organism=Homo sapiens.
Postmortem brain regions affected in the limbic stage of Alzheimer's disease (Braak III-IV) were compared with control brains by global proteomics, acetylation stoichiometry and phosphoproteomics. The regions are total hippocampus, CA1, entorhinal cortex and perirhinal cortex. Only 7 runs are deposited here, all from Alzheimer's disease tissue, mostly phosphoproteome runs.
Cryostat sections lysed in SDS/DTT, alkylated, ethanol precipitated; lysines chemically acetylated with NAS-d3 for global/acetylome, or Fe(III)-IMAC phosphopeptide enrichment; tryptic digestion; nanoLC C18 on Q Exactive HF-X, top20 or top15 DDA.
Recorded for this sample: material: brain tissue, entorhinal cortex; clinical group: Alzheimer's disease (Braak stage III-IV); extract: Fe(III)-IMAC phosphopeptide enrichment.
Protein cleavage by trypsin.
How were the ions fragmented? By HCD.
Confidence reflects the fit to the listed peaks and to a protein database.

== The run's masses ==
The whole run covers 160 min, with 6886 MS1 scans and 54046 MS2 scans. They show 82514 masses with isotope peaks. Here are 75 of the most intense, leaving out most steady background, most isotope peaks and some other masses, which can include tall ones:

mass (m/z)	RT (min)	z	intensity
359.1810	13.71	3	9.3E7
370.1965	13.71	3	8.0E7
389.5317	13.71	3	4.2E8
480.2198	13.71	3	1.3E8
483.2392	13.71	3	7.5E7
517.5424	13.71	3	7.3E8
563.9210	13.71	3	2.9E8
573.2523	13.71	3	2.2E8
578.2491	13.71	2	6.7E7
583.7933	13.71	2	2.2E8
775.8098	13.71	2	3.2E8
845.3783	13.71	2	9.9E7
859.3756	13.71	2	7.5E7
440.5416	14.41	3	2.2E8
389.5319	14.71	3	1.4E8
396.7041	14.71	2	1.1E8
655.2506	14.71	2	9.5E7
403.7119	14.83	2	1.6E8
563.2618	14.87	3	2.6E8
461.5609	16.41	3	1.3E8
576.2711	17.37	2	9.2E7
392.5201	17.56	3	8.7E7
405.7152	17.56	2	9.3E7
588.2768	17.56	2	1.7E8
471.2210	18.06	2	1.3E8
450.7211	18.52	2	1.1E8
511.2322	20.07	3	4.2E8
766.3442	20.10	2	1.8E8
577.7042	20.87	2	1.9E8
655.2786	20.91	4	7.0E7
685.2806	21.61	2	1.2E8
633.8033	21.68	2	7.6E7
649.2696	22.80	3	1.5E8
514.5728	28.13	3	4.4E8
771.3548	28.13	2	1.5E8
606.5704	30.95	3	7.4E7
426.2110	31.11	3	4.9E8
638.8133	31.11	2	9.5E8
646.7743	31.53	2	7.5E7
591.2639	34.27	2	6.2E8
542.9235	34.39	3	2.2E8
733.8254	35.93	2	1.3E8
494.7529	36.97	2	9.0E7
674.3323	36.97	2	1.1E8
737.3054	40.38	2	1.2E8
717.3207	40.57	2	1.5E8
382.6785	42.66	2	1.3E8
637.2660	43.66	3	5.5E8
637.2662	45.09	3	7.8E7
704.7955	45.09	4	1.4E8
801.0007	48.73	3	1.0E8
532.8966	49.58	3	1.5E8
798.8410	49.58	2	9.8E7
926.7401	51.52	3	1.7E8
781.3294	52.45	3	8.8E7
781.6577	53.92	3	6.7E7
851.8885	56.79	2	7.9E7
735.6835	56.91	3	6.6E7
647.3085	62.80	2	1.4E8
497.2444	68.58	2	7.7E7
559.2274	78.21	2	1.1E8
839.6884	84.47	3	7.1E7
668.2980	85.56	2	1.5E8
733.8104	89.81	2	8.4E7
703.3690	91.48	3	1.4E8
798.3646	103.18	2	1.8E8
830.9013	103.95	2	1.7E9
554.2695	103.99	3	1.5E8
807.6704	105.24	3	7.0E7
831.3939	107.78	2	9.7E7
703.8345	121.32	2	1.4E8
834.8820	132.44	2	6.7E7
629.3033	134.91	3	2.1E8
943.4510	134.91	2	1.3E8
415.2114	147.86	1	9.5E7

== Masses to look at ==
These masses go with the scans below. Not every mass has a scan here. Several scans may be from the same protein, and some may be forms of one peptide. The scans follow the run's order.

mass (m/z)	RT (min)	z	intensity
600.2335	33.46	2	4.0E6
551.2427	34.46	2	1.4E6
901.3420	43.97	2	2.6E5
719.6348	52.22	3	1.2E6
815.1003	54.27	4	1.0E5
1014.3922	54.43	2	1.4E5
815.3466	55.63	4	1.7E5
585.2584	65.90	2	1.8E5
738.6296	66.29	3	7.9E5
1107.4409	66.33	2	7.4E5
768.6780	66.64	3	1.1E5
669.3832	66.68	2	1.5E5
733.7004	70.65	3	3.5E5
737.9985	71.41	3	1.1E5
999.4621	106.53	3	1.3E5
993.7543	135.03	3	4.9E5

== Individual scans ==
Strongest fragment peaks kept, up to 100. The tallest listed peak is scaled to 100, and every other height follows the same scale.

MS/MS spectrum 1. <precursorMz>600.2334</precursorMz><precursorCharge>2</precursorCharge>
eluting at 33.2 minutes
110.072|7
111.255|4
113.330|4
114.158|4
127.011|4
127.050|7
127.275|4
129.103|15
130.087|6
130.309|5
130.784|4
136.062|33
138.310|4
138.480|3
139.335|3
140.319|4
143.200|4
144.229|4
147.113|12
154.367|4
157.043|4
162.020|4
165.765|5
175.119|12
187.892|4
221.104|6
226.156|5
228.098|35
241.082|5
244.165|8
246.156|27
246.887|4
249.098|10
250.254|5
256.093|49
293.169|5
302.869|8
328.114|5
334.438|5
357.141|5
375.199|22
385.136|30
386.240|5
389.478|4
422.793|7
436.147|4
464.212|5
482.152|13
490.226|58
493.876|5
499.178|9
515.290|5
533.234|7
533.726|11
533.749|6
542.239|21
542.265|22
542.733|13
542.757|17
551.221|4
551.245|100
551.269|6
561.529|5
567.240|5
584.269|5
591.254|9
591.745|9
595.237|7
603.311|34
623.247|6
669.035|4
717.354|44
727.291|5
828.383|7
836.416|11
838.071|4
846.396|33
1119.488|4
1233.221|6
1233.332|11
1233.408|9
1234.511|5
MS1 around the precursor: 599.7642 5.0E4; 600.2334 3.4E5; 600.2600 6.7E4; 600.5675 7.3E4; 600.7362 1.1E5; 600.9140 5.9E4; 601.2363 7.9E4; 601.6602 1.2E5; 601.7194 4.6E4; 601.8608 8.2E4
Peak assignments:
175.119	y1 +R
246.156	y2 +A
375.199	y3 +E
490.226	y4 +D
603.311	y5 +L
717.354	y6 +N
846.396	y7 +E
828.383	y7-H2O
127.050	b2-H3PO4
256.093	b3-H3PO4
385.136	b4-H3PO4
499.178	b5-H3PO4
727.291	b7-H3PO4
551.245	precursor-H3PO4^2
Proposed sequence: GS(ph)EENLDEAR
Chance of being right: 99%
Lower-ranked matches: nothing close
Source protein: Alpha-adducin (ADD1, P35611)

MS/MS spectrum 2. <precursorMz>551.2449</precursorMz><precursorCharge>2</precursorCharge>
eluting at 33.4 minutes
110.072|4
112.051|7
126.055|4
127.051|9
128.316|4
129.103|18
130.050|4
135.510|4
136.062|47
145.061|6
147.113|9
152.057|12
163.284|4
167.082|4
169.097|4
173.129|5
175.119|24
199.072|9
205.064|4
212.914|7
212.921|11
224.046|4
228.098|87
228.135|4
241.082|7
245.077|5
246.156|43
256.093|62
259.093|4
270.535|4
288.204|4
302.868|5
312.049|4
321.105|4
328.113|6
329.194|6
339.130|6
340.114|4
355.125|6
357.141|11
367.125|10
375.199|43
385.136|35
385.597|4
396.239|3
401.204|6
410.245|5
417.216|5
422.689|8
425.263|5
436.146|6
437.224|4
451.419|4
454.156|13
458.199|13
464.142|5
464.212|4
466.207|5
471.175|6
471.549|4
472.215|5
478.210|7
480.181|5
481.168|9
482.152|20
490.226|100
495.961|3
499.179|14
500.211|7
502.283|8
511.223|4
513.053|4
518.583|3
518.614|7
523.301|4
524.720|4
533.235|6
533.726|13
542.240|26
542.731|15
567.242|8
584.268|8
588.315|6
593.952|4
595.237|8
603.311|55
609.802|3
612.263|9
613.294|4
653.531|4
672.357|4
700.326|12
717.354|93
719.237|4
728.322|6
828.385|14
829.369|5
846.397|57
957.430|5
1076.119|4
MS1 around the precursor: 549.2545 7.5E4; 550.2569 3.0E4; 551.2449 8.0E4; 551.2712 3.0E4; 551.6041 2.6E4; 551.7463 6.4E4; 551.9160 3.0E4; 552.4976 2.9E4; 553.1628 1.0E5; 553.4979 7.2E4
Compared with scan 1, the neutral mass is about 97.98 Da lighter. Shared peaks include that scan's y1, y2, y3, y4, y5, y6 and y7.
Peak assignments:
175.119	y1 +R
246.156	y2 +A
375.199	y3 +E
490.226	y4 +D
603.311	y5 +L
717.354	y6 +N
846.397	y7 +E
127.051	b2 +GS(-h2o)
256.093	b3 +E
385.136	b4 +E
499.179	b5 +N
612.263	b6 +L
472.215	y4-H2O
700.326	y6-NH3
828.385	y7-H2O
829.369	y7-NH3
957.430	y8-H2O
367.125	b4-H2O
481.168	b5-H2O
482.152	b5-NH3
595.237	b6-NH3
228.098	a3
357.141	a4
584.268	a6
542.240	precursor-H2O^2
542.731	precursor-NH3^2
199.072	internal S(-h2o)E
228.135	internal NL
241.082	internal EE-H2O
245.077	internal DE
259.093	internal EE
328.113	internal S(-h2o)EE
Proposed sequence: GS(-h2o)EENLDEAR
Chance of being right: 60%
Lower-ranked matches: GSE(-h2o)ENLDEAR (30%)
Too few site-determining ions to place the modification firmly.
Source protein: Alpha-adducin (ADD1, P35611)

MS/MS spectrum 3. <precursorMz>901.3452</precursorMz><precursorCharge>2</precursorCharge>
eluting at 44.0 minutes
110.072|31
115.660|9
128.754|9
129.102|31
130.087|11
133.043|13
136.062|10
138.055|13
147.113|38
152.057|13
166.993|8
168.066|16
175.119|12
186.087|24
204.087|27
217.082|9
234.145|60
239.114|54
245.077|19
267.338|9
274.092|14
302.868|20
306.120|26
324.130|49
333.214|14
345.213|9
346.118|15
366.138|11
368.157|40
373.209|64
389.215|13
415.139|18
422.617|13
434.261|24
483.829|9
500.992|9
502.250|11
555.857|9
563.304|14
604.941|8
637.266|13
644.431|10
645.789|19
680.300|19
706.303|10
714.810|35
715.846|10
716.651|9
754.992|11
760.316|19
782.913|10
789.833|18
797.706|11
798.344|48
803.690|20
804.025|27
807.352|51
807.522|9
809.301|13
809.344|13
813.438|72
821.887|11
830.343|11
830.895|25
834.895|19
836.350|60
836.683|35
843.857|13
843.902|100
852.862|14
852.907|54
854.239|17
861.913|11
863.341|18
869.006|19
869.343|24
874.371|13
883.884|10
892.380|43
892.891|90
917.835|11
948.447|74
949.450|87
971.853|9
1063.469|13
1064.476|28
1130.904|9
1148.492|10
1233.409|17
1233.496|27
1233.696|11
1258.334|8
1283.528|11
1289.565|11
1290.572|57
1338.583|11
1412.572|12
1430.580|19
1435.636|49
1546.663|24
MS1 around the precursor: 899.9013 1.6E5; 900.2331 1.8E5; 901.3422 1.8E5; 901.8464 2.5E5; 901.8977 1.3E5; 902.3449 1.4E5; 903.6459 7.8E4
Peak assignments:
147.113	y1 +K
234.145	y2 +S
333.214	y3 +V
434.261	y4 +T
563.304	y5 +E
948.447	y8 +PC(cam)Q
1063.469	y9 +D
1289.565	y11 +PE
186.087	b2 +AN
346.118	b3 +C(cam)
854.239	b7
129.102	y1-H2O
130.087	y1-NH3
415.139	b4-H3PO4
133.043	immonium C(cam)
949.450	y8 isotope
Proposed sequence: ANC(cam)S(ph)PEDPC(cam)QETVSK
Chance of being right: 90%
Lower-ranked matches: nothing close
Source protein: Proline-rich transmembrane protein 2 (PRRT2, Q7Z6L0)

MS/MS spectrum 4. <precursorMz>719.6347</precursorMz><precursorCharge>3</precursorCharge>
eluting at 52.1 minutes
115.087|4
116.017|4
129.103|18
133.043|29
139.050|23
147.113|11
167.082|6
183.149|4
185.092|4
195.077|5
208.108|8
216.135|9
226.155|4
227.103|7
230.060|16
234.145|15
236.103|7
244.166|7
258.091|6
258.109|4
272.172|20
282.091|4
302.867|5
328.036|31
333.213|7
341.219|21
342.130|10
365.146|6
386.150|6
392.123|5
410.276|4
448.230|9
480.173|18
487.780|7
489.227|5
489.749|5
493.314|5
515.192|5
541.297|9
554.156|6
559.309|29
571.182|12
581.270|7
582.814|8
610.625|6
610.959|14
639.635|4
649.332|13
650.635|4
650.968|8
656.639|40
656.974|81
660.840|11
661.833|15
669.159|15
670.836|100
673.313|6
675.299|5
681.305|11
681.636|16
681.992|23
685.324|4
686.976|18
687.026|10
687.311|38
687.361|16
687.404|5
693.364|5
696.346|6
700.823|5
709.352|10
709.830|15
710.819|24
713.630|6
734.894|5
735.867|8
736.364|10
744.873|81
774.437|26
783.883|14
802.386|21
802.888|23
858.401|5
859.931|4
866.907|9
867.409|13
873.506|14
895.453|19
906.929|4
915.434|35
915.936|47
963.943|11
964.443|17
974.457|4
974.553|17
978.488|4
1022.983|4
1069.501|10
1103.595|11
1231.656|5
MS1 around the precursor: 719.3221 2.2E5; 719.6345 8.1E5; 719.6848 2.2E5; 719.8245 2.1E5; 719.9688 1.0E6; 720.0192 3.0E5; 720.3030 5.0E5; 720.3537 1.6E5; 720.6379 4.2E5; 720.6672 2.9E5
Peak assignments:
147.113	y1 +K
234.145	y2 +S
333.213	y3 +V
559.309	y5 +PE
687.404	y6 +K
774.437	y7 +S
873.506	y8 +V
974.553	y9 +T
487.780	y9^2
1103.595	y10 +E
1231.656	y11 +Q
696.346	y12^2 +C(cam)
744.873	y13^2 +P
802.386	y14^2 +D
866.907	y15^2 +E
915.434	y16^2 +P
610.625	y16^3
328.036	b2 +C(cam)S(ph)
669.159	b5 +PED
129.103	y1-H2O
216.135	y2-H2O
541.297	y5-H2O
735.867	y13-H2O^2
736.364	y13-NH3^2
858.401	y15-NH3^2
906.929	y16-NH3^2
230.060	b2-H3PO4
571.182	b5-H3PO4
133.043	a1
686.976	precursor-H3PO4^3
713.630	precursor-H2O^3
342.130	internal PED
386.150	internal PC(cam)Q
515.192	internal PC(cam)QE
687.311	precursor-H3PO4^3 isotope
802.888	y14^2 isotope
867.409	y15^2 isotope
915.936	y16^2 isotope
Proposed sequence: C(cam)S(ph)PEDPC(cam)QETVSKPEVSK
Chance of being right: 99%
Lower-ranked matches: nothing close
Source protein: Proline-rich transmembrane protein 2 (PRRT2, Q7Z6L0)

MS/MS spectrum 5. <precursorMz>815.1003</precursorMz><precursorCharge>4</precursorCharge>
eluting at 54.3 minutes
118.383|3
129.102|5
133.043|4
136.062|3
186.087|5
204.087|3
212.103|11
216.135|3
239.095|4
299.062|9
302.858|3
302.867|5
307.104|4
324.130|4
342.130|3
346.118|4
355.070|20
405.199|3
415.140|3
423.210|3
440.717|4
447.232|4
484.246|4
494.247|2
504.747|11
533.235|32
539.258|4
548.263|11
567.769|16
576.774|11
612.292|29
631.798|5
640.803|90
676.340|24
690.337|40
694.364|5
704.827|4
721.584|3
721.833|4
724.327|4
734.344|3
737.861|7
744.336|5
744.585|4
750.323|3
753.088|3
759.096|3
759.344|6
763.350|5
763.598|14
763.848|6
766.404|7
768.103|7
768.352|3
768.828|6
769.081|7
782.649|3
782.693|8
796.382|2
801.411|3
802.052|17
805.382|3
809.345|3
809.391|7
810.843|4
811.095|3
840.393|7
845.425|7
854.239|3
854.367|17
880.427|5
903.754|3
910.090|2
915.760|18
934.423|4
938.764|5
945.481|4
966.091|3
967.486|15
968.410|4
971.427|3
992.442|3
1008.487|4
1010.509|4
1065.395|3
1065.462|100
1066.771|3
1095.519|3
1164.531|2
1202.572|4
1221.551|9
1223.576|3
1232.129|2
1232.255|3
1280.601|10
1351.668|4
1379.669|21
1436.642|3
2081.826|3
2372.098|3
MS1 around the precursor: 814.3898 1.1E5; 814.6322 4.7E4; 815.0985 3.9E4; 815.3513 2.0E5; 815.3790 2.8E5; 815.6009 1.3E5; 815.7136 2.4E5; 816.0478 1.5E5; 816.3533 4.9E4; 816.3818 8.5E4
Compared with scan 3, the neutral mass is about 1455.70 Da heavier. Shared peaks include scan 3's b2, b3 and b7.
Peak assignments:
447.232	y4
734.344	y7 +TAD
805.382	y8 +A
934.423	y9 +E
737.861	y14^2
845.425	y16^2 +SK
945.481	y18^2 +TV
1202.572	y22^2
802.052	y22^3
840.393	y23^3 +D
915.760	y25^3 +PE
971.427	y26^3 +S(ph)
768.828	y27^4 +C(cam)
186.087	b2 +AN
346.118	b3 +C(cam)
854.239	b7
415.140	b4-H3PO4
810.843	precursor-NH3^4
133.043	immonium C(cam)
769.081	y27^4 isotope
811.095	precursor-NH3^4 isotope
Proposed sequence: ANC(cam)S(ph)PEDPC(cam)QETVSKPEVSKEATADQGSR
Chance of being right: 90%
Lower-ranked matches: nothing close
Source protein: Proline-rich transmembrane protein 2 (PRRT2, Q7Z6L0)

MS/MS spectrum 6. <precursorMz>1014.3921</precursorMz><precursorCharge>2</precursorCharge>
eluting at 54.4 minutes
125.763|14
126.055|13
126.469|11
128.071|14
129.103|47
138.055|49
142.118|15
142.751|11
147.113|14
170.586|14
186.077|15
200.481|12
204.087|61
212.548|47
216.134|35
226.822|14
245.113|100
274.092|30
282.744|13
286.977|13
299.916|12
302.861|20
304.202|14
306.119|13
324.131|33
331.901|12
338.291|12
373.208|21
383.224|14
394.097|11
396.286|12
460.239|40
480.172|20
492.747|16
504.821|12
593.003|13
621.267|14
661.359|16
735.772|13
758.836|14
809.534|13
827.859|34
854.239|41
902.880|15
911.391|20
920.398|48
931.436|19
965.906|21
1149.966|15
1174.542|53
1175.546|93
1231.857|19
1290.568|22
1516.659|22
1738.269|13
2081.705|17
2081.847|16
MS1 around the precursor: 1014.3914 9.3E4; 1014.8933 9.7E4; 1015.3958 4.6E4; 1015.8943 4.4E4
Compared with scan 3, this peptide measures about 226.09 Da heavier. Shared peaks include that scan's b7. Moved by the same mass: scan 3's y1 to 373.208 (y3 here), y2 to 460.239 (y4 here), y8 to 1174.542 (y10 here).
Peak assignments:
245.113	y2 +PE
373.208	y3 +K
460.239	y4 +S
1174.542	y10
854.239	b7
Proposed sequence: ANC(cam)S(ph)PEDPC(cam)QETVSKPE
Chance of being right: 75%
Lower-ranked matches: something else (25%)
Source protein: Proline-rich transmembrane protein 2 (PRRT2, Q7Z6L0), if the peptide is right

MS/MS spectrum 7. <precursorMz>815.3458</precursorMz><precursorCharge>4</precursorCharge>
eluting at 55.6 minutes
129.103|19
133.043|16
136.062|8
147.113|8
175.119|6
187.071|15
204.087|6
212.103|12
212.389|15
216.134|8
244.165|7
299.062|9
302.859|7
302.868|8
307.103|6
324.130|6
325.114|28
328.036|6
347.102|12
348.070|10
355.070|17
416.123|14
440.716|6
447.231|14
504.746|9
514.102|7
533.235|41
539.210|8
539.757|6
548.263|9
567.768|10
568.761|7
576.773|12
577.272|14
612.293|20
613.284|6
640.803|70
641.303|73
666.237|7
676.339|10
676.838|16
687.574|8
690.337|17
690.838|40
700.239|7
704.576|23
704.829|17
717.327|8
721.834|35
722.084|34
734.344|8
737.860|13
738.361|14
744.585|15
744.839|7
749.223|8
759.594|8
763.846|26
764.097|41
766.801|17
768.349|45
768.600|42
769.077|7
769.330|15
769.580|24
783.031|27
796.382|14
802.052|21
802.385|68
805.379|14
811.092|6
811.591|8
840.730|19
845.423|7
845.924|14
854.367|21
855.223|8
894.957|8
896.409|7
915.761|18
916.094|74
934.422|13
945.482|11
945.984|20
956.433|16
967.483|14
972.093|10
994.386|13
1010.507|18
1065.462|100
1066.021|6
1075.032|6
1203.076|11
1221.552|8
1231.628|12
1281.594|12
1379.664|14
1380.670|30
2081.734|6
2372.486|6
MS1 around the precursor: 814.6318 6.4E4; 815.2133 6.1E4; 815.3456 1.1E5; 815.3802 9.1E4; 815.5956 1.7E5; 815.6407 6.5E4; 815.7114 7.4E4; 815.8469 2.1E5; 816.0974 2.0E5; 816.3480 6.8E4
Relative to scan 5, this peptide measures about 0.98 Da heavier. Recurring here: scan 5's y7, y8, y9, y14^2, y16^2, y18^2, y22^3 and y25^3. Moved by the same mass: that scan's b2 to 187.071, b3 to 347.102, b7 to 855.223.
Peak assignments:
175.119	y1 +R
447.231	y4 +QGS
734.344	y7 +TAD
805.379	y8 +A
934.422	y9 +E
737.860	y14^2
845.423	y16^2 +SK
894.957	y17^2 +V
945.482	y18^2 +T
802.052	y22^3
915.761	y25^3 +PED
187.071	b2 +AN(deam)
347.102	b3 +C(cam)
514.102	b4 +S(ph)
855.223	b7 +PED
416.123	b4-H3PO4
811.092	precursor-NH3^4
133.043	immonium C(cam)
738.361	y14^2 isotope
845.924	y16^2 isotope
945.984	y18^2 isotope
Proposed sequence: AN(deam)C(cam)S(ph)PEDPC(cam)QETVSKPEVSKEATADQGSR
Chance of being right: 90%
Lower-ranked matches: nothing close
Source protein: Proline-rich transmembrane protein 2 (PRRT2, Q7Z6L0)

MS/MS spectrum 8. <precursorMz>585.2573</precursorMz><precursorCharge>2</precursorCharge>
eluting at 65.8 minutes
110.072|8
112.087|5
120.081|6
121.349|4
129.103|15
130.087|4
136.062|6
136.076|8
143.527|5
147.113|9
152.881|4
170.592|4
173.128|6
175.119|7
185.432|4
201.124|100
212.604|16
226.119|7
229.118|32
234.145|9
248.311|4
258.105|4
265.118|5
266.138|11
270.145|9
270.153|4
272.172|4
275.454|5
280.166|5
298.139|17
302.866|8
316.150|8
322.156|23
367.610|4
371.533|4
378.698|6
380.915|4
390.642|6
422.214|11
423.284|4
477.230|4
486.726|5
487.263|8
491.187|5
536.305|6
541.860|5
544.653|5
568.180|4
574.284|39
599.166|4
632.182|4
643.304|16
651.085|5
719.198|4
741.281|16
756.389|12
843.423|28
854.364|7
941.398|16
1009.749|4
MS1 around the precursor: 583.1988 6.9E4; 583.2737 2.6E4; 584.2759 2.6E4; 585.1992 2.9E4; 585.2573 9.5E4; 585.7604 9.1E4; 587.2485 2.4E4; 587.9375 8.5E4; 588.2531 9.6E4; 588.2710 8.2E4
Peak assignments:
147.113	y1 +K
234.145	y2 +S
477.230	y5 +GGE
574.284	y6 +P
741.281	y7 +S(ph)
854.364	y8 +L
941.398	y9 +S
229.118	b2 +DL
316.150	b3 +S
129.103	y1-H2O
130.087	y1-NH3
643.304	y7-H3PO4
322.156	y7-H3PO4^2
756.389	y8-H3PO4
378.698	y8-H3PO4^2
843.423	y9-H3PO4
422.214	y9-H3PO4^2
298.139	b3-H2O
201.124	a2
Proposed sequence: DLSLS(ph)PGGESK
Chance of being right: 99%
Lower-ranked matches: nothing close
Source protein: Proline-rich transmembrane protein 2 (PRRT2, Q7Z6L0)

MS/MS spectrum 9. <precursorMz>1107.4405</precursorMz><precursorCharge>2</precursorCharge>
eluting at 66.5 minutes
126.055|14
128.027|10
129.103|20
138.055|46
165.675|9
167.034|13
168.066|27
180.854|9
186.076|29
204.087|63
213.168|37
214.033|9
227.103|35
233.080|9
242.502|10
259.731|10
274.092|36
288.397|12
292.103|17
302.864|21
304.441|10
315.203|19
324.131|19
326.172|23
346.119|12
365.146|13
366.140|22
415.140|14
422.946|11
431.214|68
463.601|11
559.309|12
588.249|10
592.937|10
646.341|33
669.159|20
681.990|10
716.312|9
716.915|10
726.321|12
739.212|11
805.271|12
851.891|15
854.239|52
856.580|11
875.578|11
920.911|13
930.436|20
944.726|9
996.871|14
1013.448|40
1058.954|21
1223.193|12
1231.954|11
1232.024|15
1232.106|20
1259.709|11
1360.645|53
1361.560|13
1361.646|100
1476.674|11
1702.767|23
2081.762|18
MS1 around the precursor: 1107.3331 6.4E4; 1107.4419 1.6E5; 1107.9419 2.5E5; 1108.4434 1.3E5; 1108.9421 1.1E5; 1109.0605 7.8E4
Compared with scan 3, this peptide measures about 412.19 Da heavier. The peaks in common include that scan's b3 and b7. Moved by the same mass: scan 3's y1 to 559.309 (y5 here), y2 to 646.341 (y6 here), y8 to 1360.645 (y12 here).
Peak assignments:
431.214	y4
559.309	y5 +K
646.341	y6 +S
1360.645	y12
346.119	b3 +ANC(cam)
739.212	b6 +S(ph)PE
854.239	b7 +D
415.140	b4-H3PO4
996.871	b17-NH3^2
315.203	internal VSK
326.172	internal PEV
Proposed sequence: ANC(cam)S(ph)PEDPC(cam)QETVSKPEVS
Chance of being right: 90%
Lower-ranked matches: nothing close
Source protein: Proline-rich transmembrane protein 2 (PRRT2, Q7Z6L0)

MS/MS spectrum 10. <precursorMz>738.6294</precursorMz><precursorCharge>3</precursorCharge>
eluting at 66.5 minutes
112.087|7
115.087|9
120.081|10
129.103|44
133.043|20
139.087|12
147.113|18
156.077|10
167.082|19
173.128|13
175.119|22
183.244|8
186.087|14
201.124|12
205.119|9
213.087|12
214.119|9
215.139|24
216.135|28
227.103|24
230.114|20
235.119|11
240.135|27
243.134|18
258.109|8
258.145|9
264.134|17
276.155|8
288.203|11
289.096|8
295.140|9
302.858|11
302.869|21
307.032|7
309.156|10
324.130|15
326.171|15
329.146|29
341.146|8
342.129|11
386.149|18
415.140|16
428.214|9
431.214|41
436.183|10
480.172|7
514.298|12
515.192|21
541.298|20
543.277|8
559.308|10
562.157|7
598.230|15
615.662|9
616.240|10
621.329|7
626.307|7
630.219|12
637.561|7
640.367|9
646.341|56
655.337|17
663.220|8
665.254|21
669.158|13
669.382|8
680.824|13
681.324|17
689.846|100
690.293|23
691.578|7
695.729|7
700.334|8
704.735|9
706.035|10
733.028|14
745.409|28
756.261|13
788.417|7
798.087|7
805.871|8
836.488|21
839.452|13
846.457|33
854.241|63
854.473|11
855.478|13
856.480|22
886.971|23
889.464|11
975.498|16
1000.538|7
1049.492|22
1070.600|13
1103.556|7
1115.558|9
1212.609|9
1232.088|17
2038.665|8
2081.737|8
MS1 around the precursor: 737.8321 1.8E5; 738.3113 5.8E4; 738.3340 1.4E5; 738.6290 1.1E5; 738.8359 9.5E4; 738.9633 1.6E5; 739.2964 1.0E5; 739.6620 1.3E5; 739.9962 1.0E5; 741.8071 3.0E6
The same neutral mass as scan 9, in a different charge state and at about the same time. Recurring here: that scan's b7, y4, y5 and y6.
Peak assignments:
205.119	y2 +VS
431.214	y4 +PE
559.308	y5 +K
646.341	y6 +S
745.409	y7 +V
846.457	y8 +T
975.498	y9 +E
1103.556	y10 +Q
680.824	y12^2 +PC(cam)
186.087	b2 +AN
854.241	b7
541.298	y5-H2O
543.277	y10-H2O^2
415.140	b4-H3PO4
756.261	b7-H3PO4
326.171	internal PEV
342.129	internal PED
386.149	internal PC(cam)Q
515.192	internal PC(cam)QE
616.240	internal PC(cam)QET
133.043	immonium C(cam)
681.324	y12^2 isotope
Proposed sequence: ANC(cam)S(ph)PEDPC(cam)QETVSKPEVS
Chance of being right: 99%
Lower-ranked matches: nothing close
Source protein: Proline-rich transmembrane protein 2 (PRRT2, Q7Z6L0)

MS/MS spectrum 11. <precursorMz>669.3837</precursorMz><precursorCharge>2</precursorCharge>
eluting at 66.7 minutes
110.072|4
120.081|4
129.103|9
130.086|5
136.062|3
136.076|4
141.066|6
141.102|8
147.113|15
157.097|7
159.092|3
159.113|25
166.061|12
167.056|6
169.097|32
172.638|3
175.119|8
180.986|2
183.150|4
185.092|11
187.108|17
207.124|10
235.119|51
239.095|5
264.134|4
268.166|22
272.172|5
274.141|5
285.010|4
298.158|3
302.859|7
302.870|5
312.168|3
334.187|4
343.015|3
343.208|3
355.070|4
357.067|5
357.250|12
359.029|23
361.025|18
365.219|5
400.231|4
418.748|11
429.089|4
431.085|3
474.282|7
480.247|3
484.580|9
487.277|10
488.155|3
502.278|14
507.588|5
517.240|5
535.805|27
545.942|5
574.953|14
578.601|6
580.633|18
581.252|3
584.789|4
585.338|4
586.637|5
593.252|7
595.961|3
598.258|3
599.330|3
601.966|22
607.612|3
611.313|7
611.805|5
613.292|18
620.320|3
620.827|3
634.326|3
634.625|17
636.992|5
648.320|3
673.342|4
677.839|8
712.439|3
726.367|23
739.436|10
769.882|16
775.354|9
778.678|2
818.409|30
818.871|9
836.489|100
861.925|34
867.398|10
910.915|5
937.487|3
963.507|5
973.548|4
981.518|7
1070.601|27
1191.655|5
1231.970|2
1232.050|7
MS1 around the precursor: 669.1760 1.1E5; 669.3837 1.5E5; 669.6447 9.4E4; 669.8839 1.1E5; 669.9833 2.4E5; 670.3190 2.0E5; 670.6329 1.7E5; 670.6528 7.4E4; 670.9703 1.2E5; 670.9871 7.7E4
Peak assignments:
147.113	y1 +K
357.250	y3 +PI
739.436	y7
836.489	y8 +P
418.748	y8^2
973.548	y9 +H
487.277	y9^2
1070.601	y10 +P
535.805	y10^2
585.338	y11^2 +V
169.097	b2 +PA
268.166	b3 +V
365.219	b4 +P
502.278	b5 +H
599.330	b6 +P
981.518	b10
1191.655	b12 +PI
129.103	y1-H2O
130.086	y1-NH3
963.507	b10-H2O
141.102	a2
474.282	a5
334.187	internal VPH
480.247	internal PPPST
110.072	immonium H
Proposed sequence: PAVPHPPPSTPIK
Chance of being right: 99%
Lower-ranked matches: nothing close
Source protein: Alpha-adducin (ADD1, P35611)

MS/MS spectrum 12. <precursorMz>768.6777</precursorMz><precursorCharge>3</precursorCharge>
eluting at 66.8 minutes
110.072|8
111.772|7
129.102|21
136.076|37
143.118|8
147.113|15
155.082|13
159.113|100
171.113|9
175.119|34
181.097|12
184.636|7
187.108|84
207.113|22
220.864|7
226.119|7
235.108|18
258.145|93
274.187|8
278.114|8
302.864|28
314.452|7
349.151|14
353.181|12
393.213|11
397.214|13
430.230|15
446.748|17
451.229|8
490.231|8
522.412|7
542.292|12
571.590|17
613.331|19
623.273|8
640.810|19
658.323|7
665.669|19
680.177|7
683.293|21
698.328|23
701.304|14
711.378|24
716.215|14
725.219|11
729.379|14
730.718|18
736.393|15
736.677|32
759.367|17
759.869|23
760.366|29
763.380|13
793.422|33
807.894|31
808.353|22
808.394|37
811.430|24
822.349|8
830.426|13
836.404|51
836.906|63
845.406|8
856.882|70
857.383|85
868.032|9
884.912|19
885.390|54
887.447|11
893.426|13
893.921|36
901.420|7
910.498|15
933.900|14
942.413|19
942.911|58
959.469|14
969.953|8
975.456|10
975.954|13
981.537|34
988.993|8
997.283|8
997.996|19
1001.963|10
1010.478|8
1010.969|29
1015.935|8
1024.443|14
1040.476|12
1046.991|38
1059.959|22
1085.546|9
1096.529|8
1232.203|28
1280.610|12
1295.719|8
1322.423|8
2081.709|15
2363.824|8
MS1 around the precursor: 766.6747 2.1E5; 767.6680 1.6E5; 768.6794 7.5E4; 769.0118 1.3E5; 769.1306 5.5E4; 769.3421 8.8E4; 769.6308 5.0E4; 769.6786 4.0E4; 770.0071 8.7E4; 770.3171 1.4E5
Peak assignments:
175.119	y1 +R
729.379	y7
830.426	y8 +T
959.469	y9 +E
1096.529	y10 +H
1280.610	y12 +PS
640.810	y12^2
808.353	y15^2 +PAS(ph)
856.882	y16^2 +P
885.390	y17^2 +G
942.413	y18^2 +N
187.108	b2 +SV
258.145	b3 +A
759.367	y15-H3PO4^2
807.894	y16-H3PO4^2
836.404	y17-H3PO4^2
893.426	y18-H3PO4^2
933.900	y18-NH3^2
1010.478	y20-H3PO4^2
159.113	a2
349.151	internal AYN
110.072	immonium H
136.076	immonium Y
759.869	y15-H3PO4^2 isotope
760.366	y15-H3PO4^2 2nd isotope
808.394	y16-H3PO4^2 isotope
836.906	y17-H3PO4^2 isotope
857.383	y16^2 isotope
Proposed sequence: SVAYNGPPAS(ph)PSHETGAFAHAR
Chance of being right: 99%
Lower-ranked matches: nothing close
Source protein: Serine/threonine-protein kinase MARK1 (MARK1, Q9P0L2)

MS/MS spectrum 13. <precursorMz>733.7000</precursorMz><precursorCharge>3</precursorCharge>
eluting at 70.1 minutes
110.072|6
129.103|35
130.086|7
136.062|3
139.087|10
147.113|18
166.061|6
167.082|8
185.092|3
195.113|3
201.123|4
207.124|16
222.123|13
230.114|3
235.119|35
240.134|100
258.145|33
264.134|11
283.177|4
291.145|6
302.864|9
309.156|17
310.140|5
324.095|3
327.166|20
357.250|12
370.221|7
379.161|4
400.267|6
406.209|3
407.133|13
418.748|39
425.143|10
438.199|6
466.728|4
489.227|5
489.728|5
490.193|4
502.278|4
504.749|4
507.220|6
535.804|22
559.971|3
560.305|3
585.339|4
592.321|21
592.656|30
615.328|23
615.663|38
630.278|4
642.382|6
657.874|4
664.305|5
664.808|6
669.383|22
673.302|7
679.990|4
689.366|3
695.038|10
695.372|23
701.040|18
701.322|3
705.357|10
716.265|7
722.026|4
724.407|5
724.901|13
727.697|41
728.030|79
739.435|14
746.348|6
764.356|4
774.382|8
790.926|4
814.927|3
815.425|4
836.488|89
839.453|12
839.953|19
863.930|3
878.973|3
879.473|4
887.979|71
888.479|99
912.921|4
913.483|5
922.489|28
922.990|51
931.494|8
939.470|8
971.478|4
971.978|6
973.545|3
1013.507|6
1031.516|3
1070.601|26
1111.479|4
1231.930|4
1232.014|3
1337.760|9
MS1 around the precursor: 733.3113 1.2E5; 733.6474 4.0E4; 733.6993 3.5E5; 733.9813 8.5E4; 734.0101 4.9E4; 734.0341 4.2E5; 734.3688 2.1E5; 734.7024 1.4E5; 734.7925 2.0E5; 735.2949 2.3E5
Compared with scan 11, the neutral mass is about 861.33 Da heavier. Recurring here: scan 11's y3, y7, y8, y8^2, y9, y10, y10^2 and y11^2.
Peak assignments:
147.113	y1 +K
357.250	y3 +PI
642.382	y6 +PST
739.435	y7 +P
370.221	y7^2
836.488	y8 +P
418.748	y8^2
973.545	y9 +H
1070.601	y10 +P
535.804	y10^2
585.339	y11^2 +V
1337.760	y13 +PA
669.383	y13^2
790.926	y15^2 +DQ
839.453	y16^2 +P
887.979	y17^2 +P
592.321	y17^3
971.478	y18^2 +S(ph)
258.145	b2 +EK
425.143	b3 +S(ph)
129.103	y1-H2O
130.086	y1-NH3
724.407	y14-H2O^2
724.901	y14-NH3^2
878.973	y17-H2O^2
879.473	y17-NH3^2
922.489	y18-H3PO4^2
240.134	b2-H2O
327.166	b3-H3PO4
407.133	b3-H2O
716.265	b6-H2O
764.356	b7-H3PO4
466.728	b9-H3PO4^2
1031.516	b10-H3PO4
1111.479	b10-H2O
673.302	b12-H2O^2
912.921	b17-H2O^2
701.040	precursor-H3PO4^3
727.697	precursor-H2O^3
728.030	precursor-NH3^3
167.082	internal PS-H2O
185.092	internal PS
195.113	internal PP
207.124	internal PH-CO
235.119	internal PH
310.140	internal PPD
438.199	internal PPDQ
502.278	internal PAVPH
110.072	immonium H
592.656	y17^3 isotope
839.953	y16^2 isotope
888.479	y17^2 isotope
922.990	y18-H3PO4^2 isotope
971.978	y18^2 isotope
Proposed sequence: EKS(ph)PPDQPAVPHPPPSTPIK
Chance of being right: 99%
Lower-ranked matches: nothing close
Source protein: Alpha-adducin (ADD1, P35611)

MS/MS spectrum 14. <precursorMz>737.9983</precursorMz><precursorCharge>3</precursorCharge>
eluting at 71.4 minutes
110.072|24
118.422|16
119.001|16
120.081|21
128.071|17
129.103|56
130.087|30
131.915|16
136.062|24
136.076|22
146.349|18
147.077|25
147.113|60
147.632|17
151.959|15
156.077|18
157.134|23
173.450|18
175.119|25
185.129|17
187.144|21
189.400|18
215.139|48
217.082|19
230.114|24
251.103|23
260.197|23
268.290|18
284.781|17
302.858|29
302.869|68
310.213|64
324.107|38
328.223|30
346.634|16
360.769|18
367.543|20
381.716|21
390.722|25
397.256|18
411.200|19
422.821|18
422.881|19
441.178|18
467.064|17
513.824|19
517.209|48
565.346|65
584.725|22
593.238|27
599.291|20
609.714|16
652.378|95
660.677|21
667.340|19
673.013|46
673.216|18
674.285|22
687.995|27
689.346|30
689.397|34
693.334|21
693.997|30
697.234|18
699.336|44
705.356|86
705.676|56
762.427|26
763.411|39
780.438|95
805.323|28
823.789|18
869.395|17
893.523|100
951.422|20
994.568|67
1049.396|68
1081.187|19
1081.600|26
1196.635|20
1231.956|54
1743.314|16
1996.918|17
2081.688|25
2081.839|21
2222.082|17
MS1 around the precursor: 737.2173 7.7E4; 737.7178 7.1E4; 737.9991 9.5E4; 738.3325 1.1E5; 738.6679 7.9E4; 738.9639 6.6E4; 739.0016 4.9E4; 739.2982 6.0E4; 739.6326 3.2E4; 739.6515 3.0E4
Peak assignments:
147.113	y1 +K
260.197	y2 +L
397.256	y3 +H
565.346	y5 +PA
652.378	y6 +S
780.438	y7 +Q
390.722	y7^2
893.523	y8 +L
994.568	y9 +T
1081.600	y10 +S
324.107	b2 +S(ph)R
609.714	b10^2
129.103	y1-H2O
130.087	y1-NH3
762.427	y7-H2O
763.411	y7-NH3
381.716	y7-H2O^2
805.323	b7-H3PO4
517.209	b9-H3PO4^2
110.072	immonium H
Proposed sequence: S(ph)RPSS(ph)DLNNSTLQSPAHLK
Chance of being right: 65%
Lower-ranked matches: S(ph)RPS(ph)SDLNNSTLQSPAHLK (25%); SRPS(ph)S(ph)DLNNSTLQSPAHLK (5%)
Too few site-determining ions to place the modification firmly.
Source protein: Serine/threonine-protein kinase MARK1 (MARK1, Q9P0L2)

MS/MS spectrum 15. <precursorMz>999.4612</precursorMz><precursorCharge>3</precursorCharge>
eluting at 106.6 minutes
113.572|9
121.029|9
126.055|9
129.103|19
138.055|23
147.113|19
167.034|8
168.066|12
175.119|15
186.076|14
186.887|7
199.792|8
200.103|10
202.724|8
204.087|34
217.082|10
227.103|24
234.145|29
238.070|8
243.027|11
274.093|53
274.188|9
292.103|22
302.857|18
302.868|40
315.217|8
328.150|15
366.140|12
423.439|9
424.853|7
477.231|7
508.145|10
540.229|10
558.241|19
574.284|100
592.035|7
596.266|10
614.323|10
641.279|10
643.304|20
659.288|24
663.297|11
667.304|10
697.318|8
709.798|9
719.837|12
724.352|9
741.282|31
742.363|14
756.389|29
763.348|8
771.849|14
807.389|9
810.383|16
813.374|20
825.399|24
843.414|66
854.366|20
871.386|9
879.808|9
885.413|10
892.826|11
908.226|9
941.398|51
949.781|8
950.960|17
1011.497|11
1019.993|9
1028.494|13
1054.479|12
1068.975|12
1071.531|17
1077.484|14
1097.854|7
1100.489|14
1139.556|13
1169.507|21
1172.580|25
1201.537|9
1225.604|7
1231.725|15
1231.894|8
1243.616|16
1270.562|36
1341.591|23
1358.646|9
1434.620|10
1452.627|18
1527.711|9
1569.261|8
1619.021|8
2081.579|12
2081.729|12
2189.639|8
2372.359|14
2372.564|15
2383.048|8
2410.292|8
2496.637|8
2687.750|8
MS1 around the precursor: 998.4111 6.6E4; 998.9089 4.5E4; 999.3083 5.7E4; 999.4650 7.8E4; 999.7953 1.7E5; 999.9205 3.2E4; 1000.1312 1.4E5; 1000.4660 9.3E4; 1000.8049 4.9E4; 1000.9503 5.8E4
Compared with scan 8, the neutral mass is about 1826.86 Da heavier. The peaks in common include that scan's y1, y2, y5, y6, y7, y8 and y9.
Peak assignments:
147.113	y1 +K
234.145	y2 +S
477.231	y5 +GGE
574.284	y6 +P
741.282	y7 +S(ph)
854.366	y8 +L
941.398	y9 +S
1054.479	y10 +L
1169.507	y11 +D
1270.562	y12 +T
1341.591	y13 +A
1077.484	y22^2
742.363	b7
843.414	b8 +T
1011.497	b10 +PA
1139.556	b12 +GA
1527.711	b16
129.103	y1-H2O
643.304	y7-H3PO4
756.389	y8-H3PO4
1071.531	y11-H3PO4
1172.580	y12-H3PO4
1243.616	y13-H3PO4
1452.627	y14-NH3
1028.494	y22-H3PO4^2
1068.975	y22-NH3^2
724.352	b7-H2O
825.399	b8-H2O
200.103	internal AQ
217.082	internal SE
227.103	internal PE
328.150	internal PET
558.241	internal PETTE
659.288	internal PETTET
Proposed sequence: LAPETTETPAGASETAQATDLSLS(ph)PGGESK
Chance of being right: 99%
Lower-ranked matches: nothing close
Source protein: Proline-rich transmembrane protein 2 (PRRT2, Q7Z6L0)

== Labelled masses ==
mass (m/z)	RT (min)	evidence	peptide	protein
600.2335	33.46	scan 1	GS(ph)EENLDEAR	ADD1
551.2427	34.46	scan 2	GS(-h2o)EENLDEAR (site uncertain)	ADD1
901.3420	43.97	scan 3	ANC(cam)S(ph)PEDPC(cam)QETVSK	PRRT2
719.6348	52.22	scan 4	C(cam)S(ph)PEDPC(cam)QETVSKPEVSK	PRRT2
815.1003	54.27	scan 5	ANC(cam)S(ph)PEDPC(cam)QETVSKPEVSKEATADQGSR	PRRT2
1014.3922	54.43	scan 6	ANC(cam)S(ph)PEDPC(cam)QETVSKPE (uncertain)	PRRT2, if the peptide is right
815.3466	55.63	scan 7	AN(deam)C(cam)S(ph)PEDPC(cam)QETVSKPEVSKEATADQGSR	PRRT2
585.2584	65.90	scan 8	DLSLS(ph)PGGESK	PRRT2
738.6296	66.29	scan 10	ANC(cam)S(ph)PEDPC(cam)QETVSKPEVS	PRRT2
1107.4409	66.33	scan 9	ANC(cam)S(ph)PEDPC(cam)QETVSKPEVS	PRRT2
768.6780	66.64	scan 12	SVAYNGPPAS(ph)PSHETGAFAHAR	MARK1
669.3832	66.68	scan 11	PAVPHPPPSTPIK	ADD1
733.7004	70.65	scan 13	EKS(ph)PPDQPAVPHPPPSTPIK	ADD1
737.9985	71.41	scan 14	S(ph)RPSS(ph)DLNNSTLQSPAHLK (site uncertain)	MARK1
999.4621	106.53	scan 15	LAPETTETPAGASETAQATDLSLS(ph)PGGESK	PRRT2
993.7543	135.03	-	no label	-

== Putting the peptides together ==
- Scans 1, 2, 11 and 13: 3 peptides of Alpha-adducin (ADD1, P35611). These scans cover residues 585-594 and 598-617 of its 737 residues.
- Scans 3, 4, 5, 7, 8, 9, 10 and 15: 6 peptides of Proline-rich transmembrane protein 2 (PRRT2, Q7Z6L0). These scans cover residues 67-125 of its 340 residues. Scan 6 may belong here too.
- Scans 12 and 14: 2 peptides of Serine/threonine-protein kinase MARK1 (MARK1, Q9P0L2). These scans cover residues 390-408 and 624-645 of its 795 residues.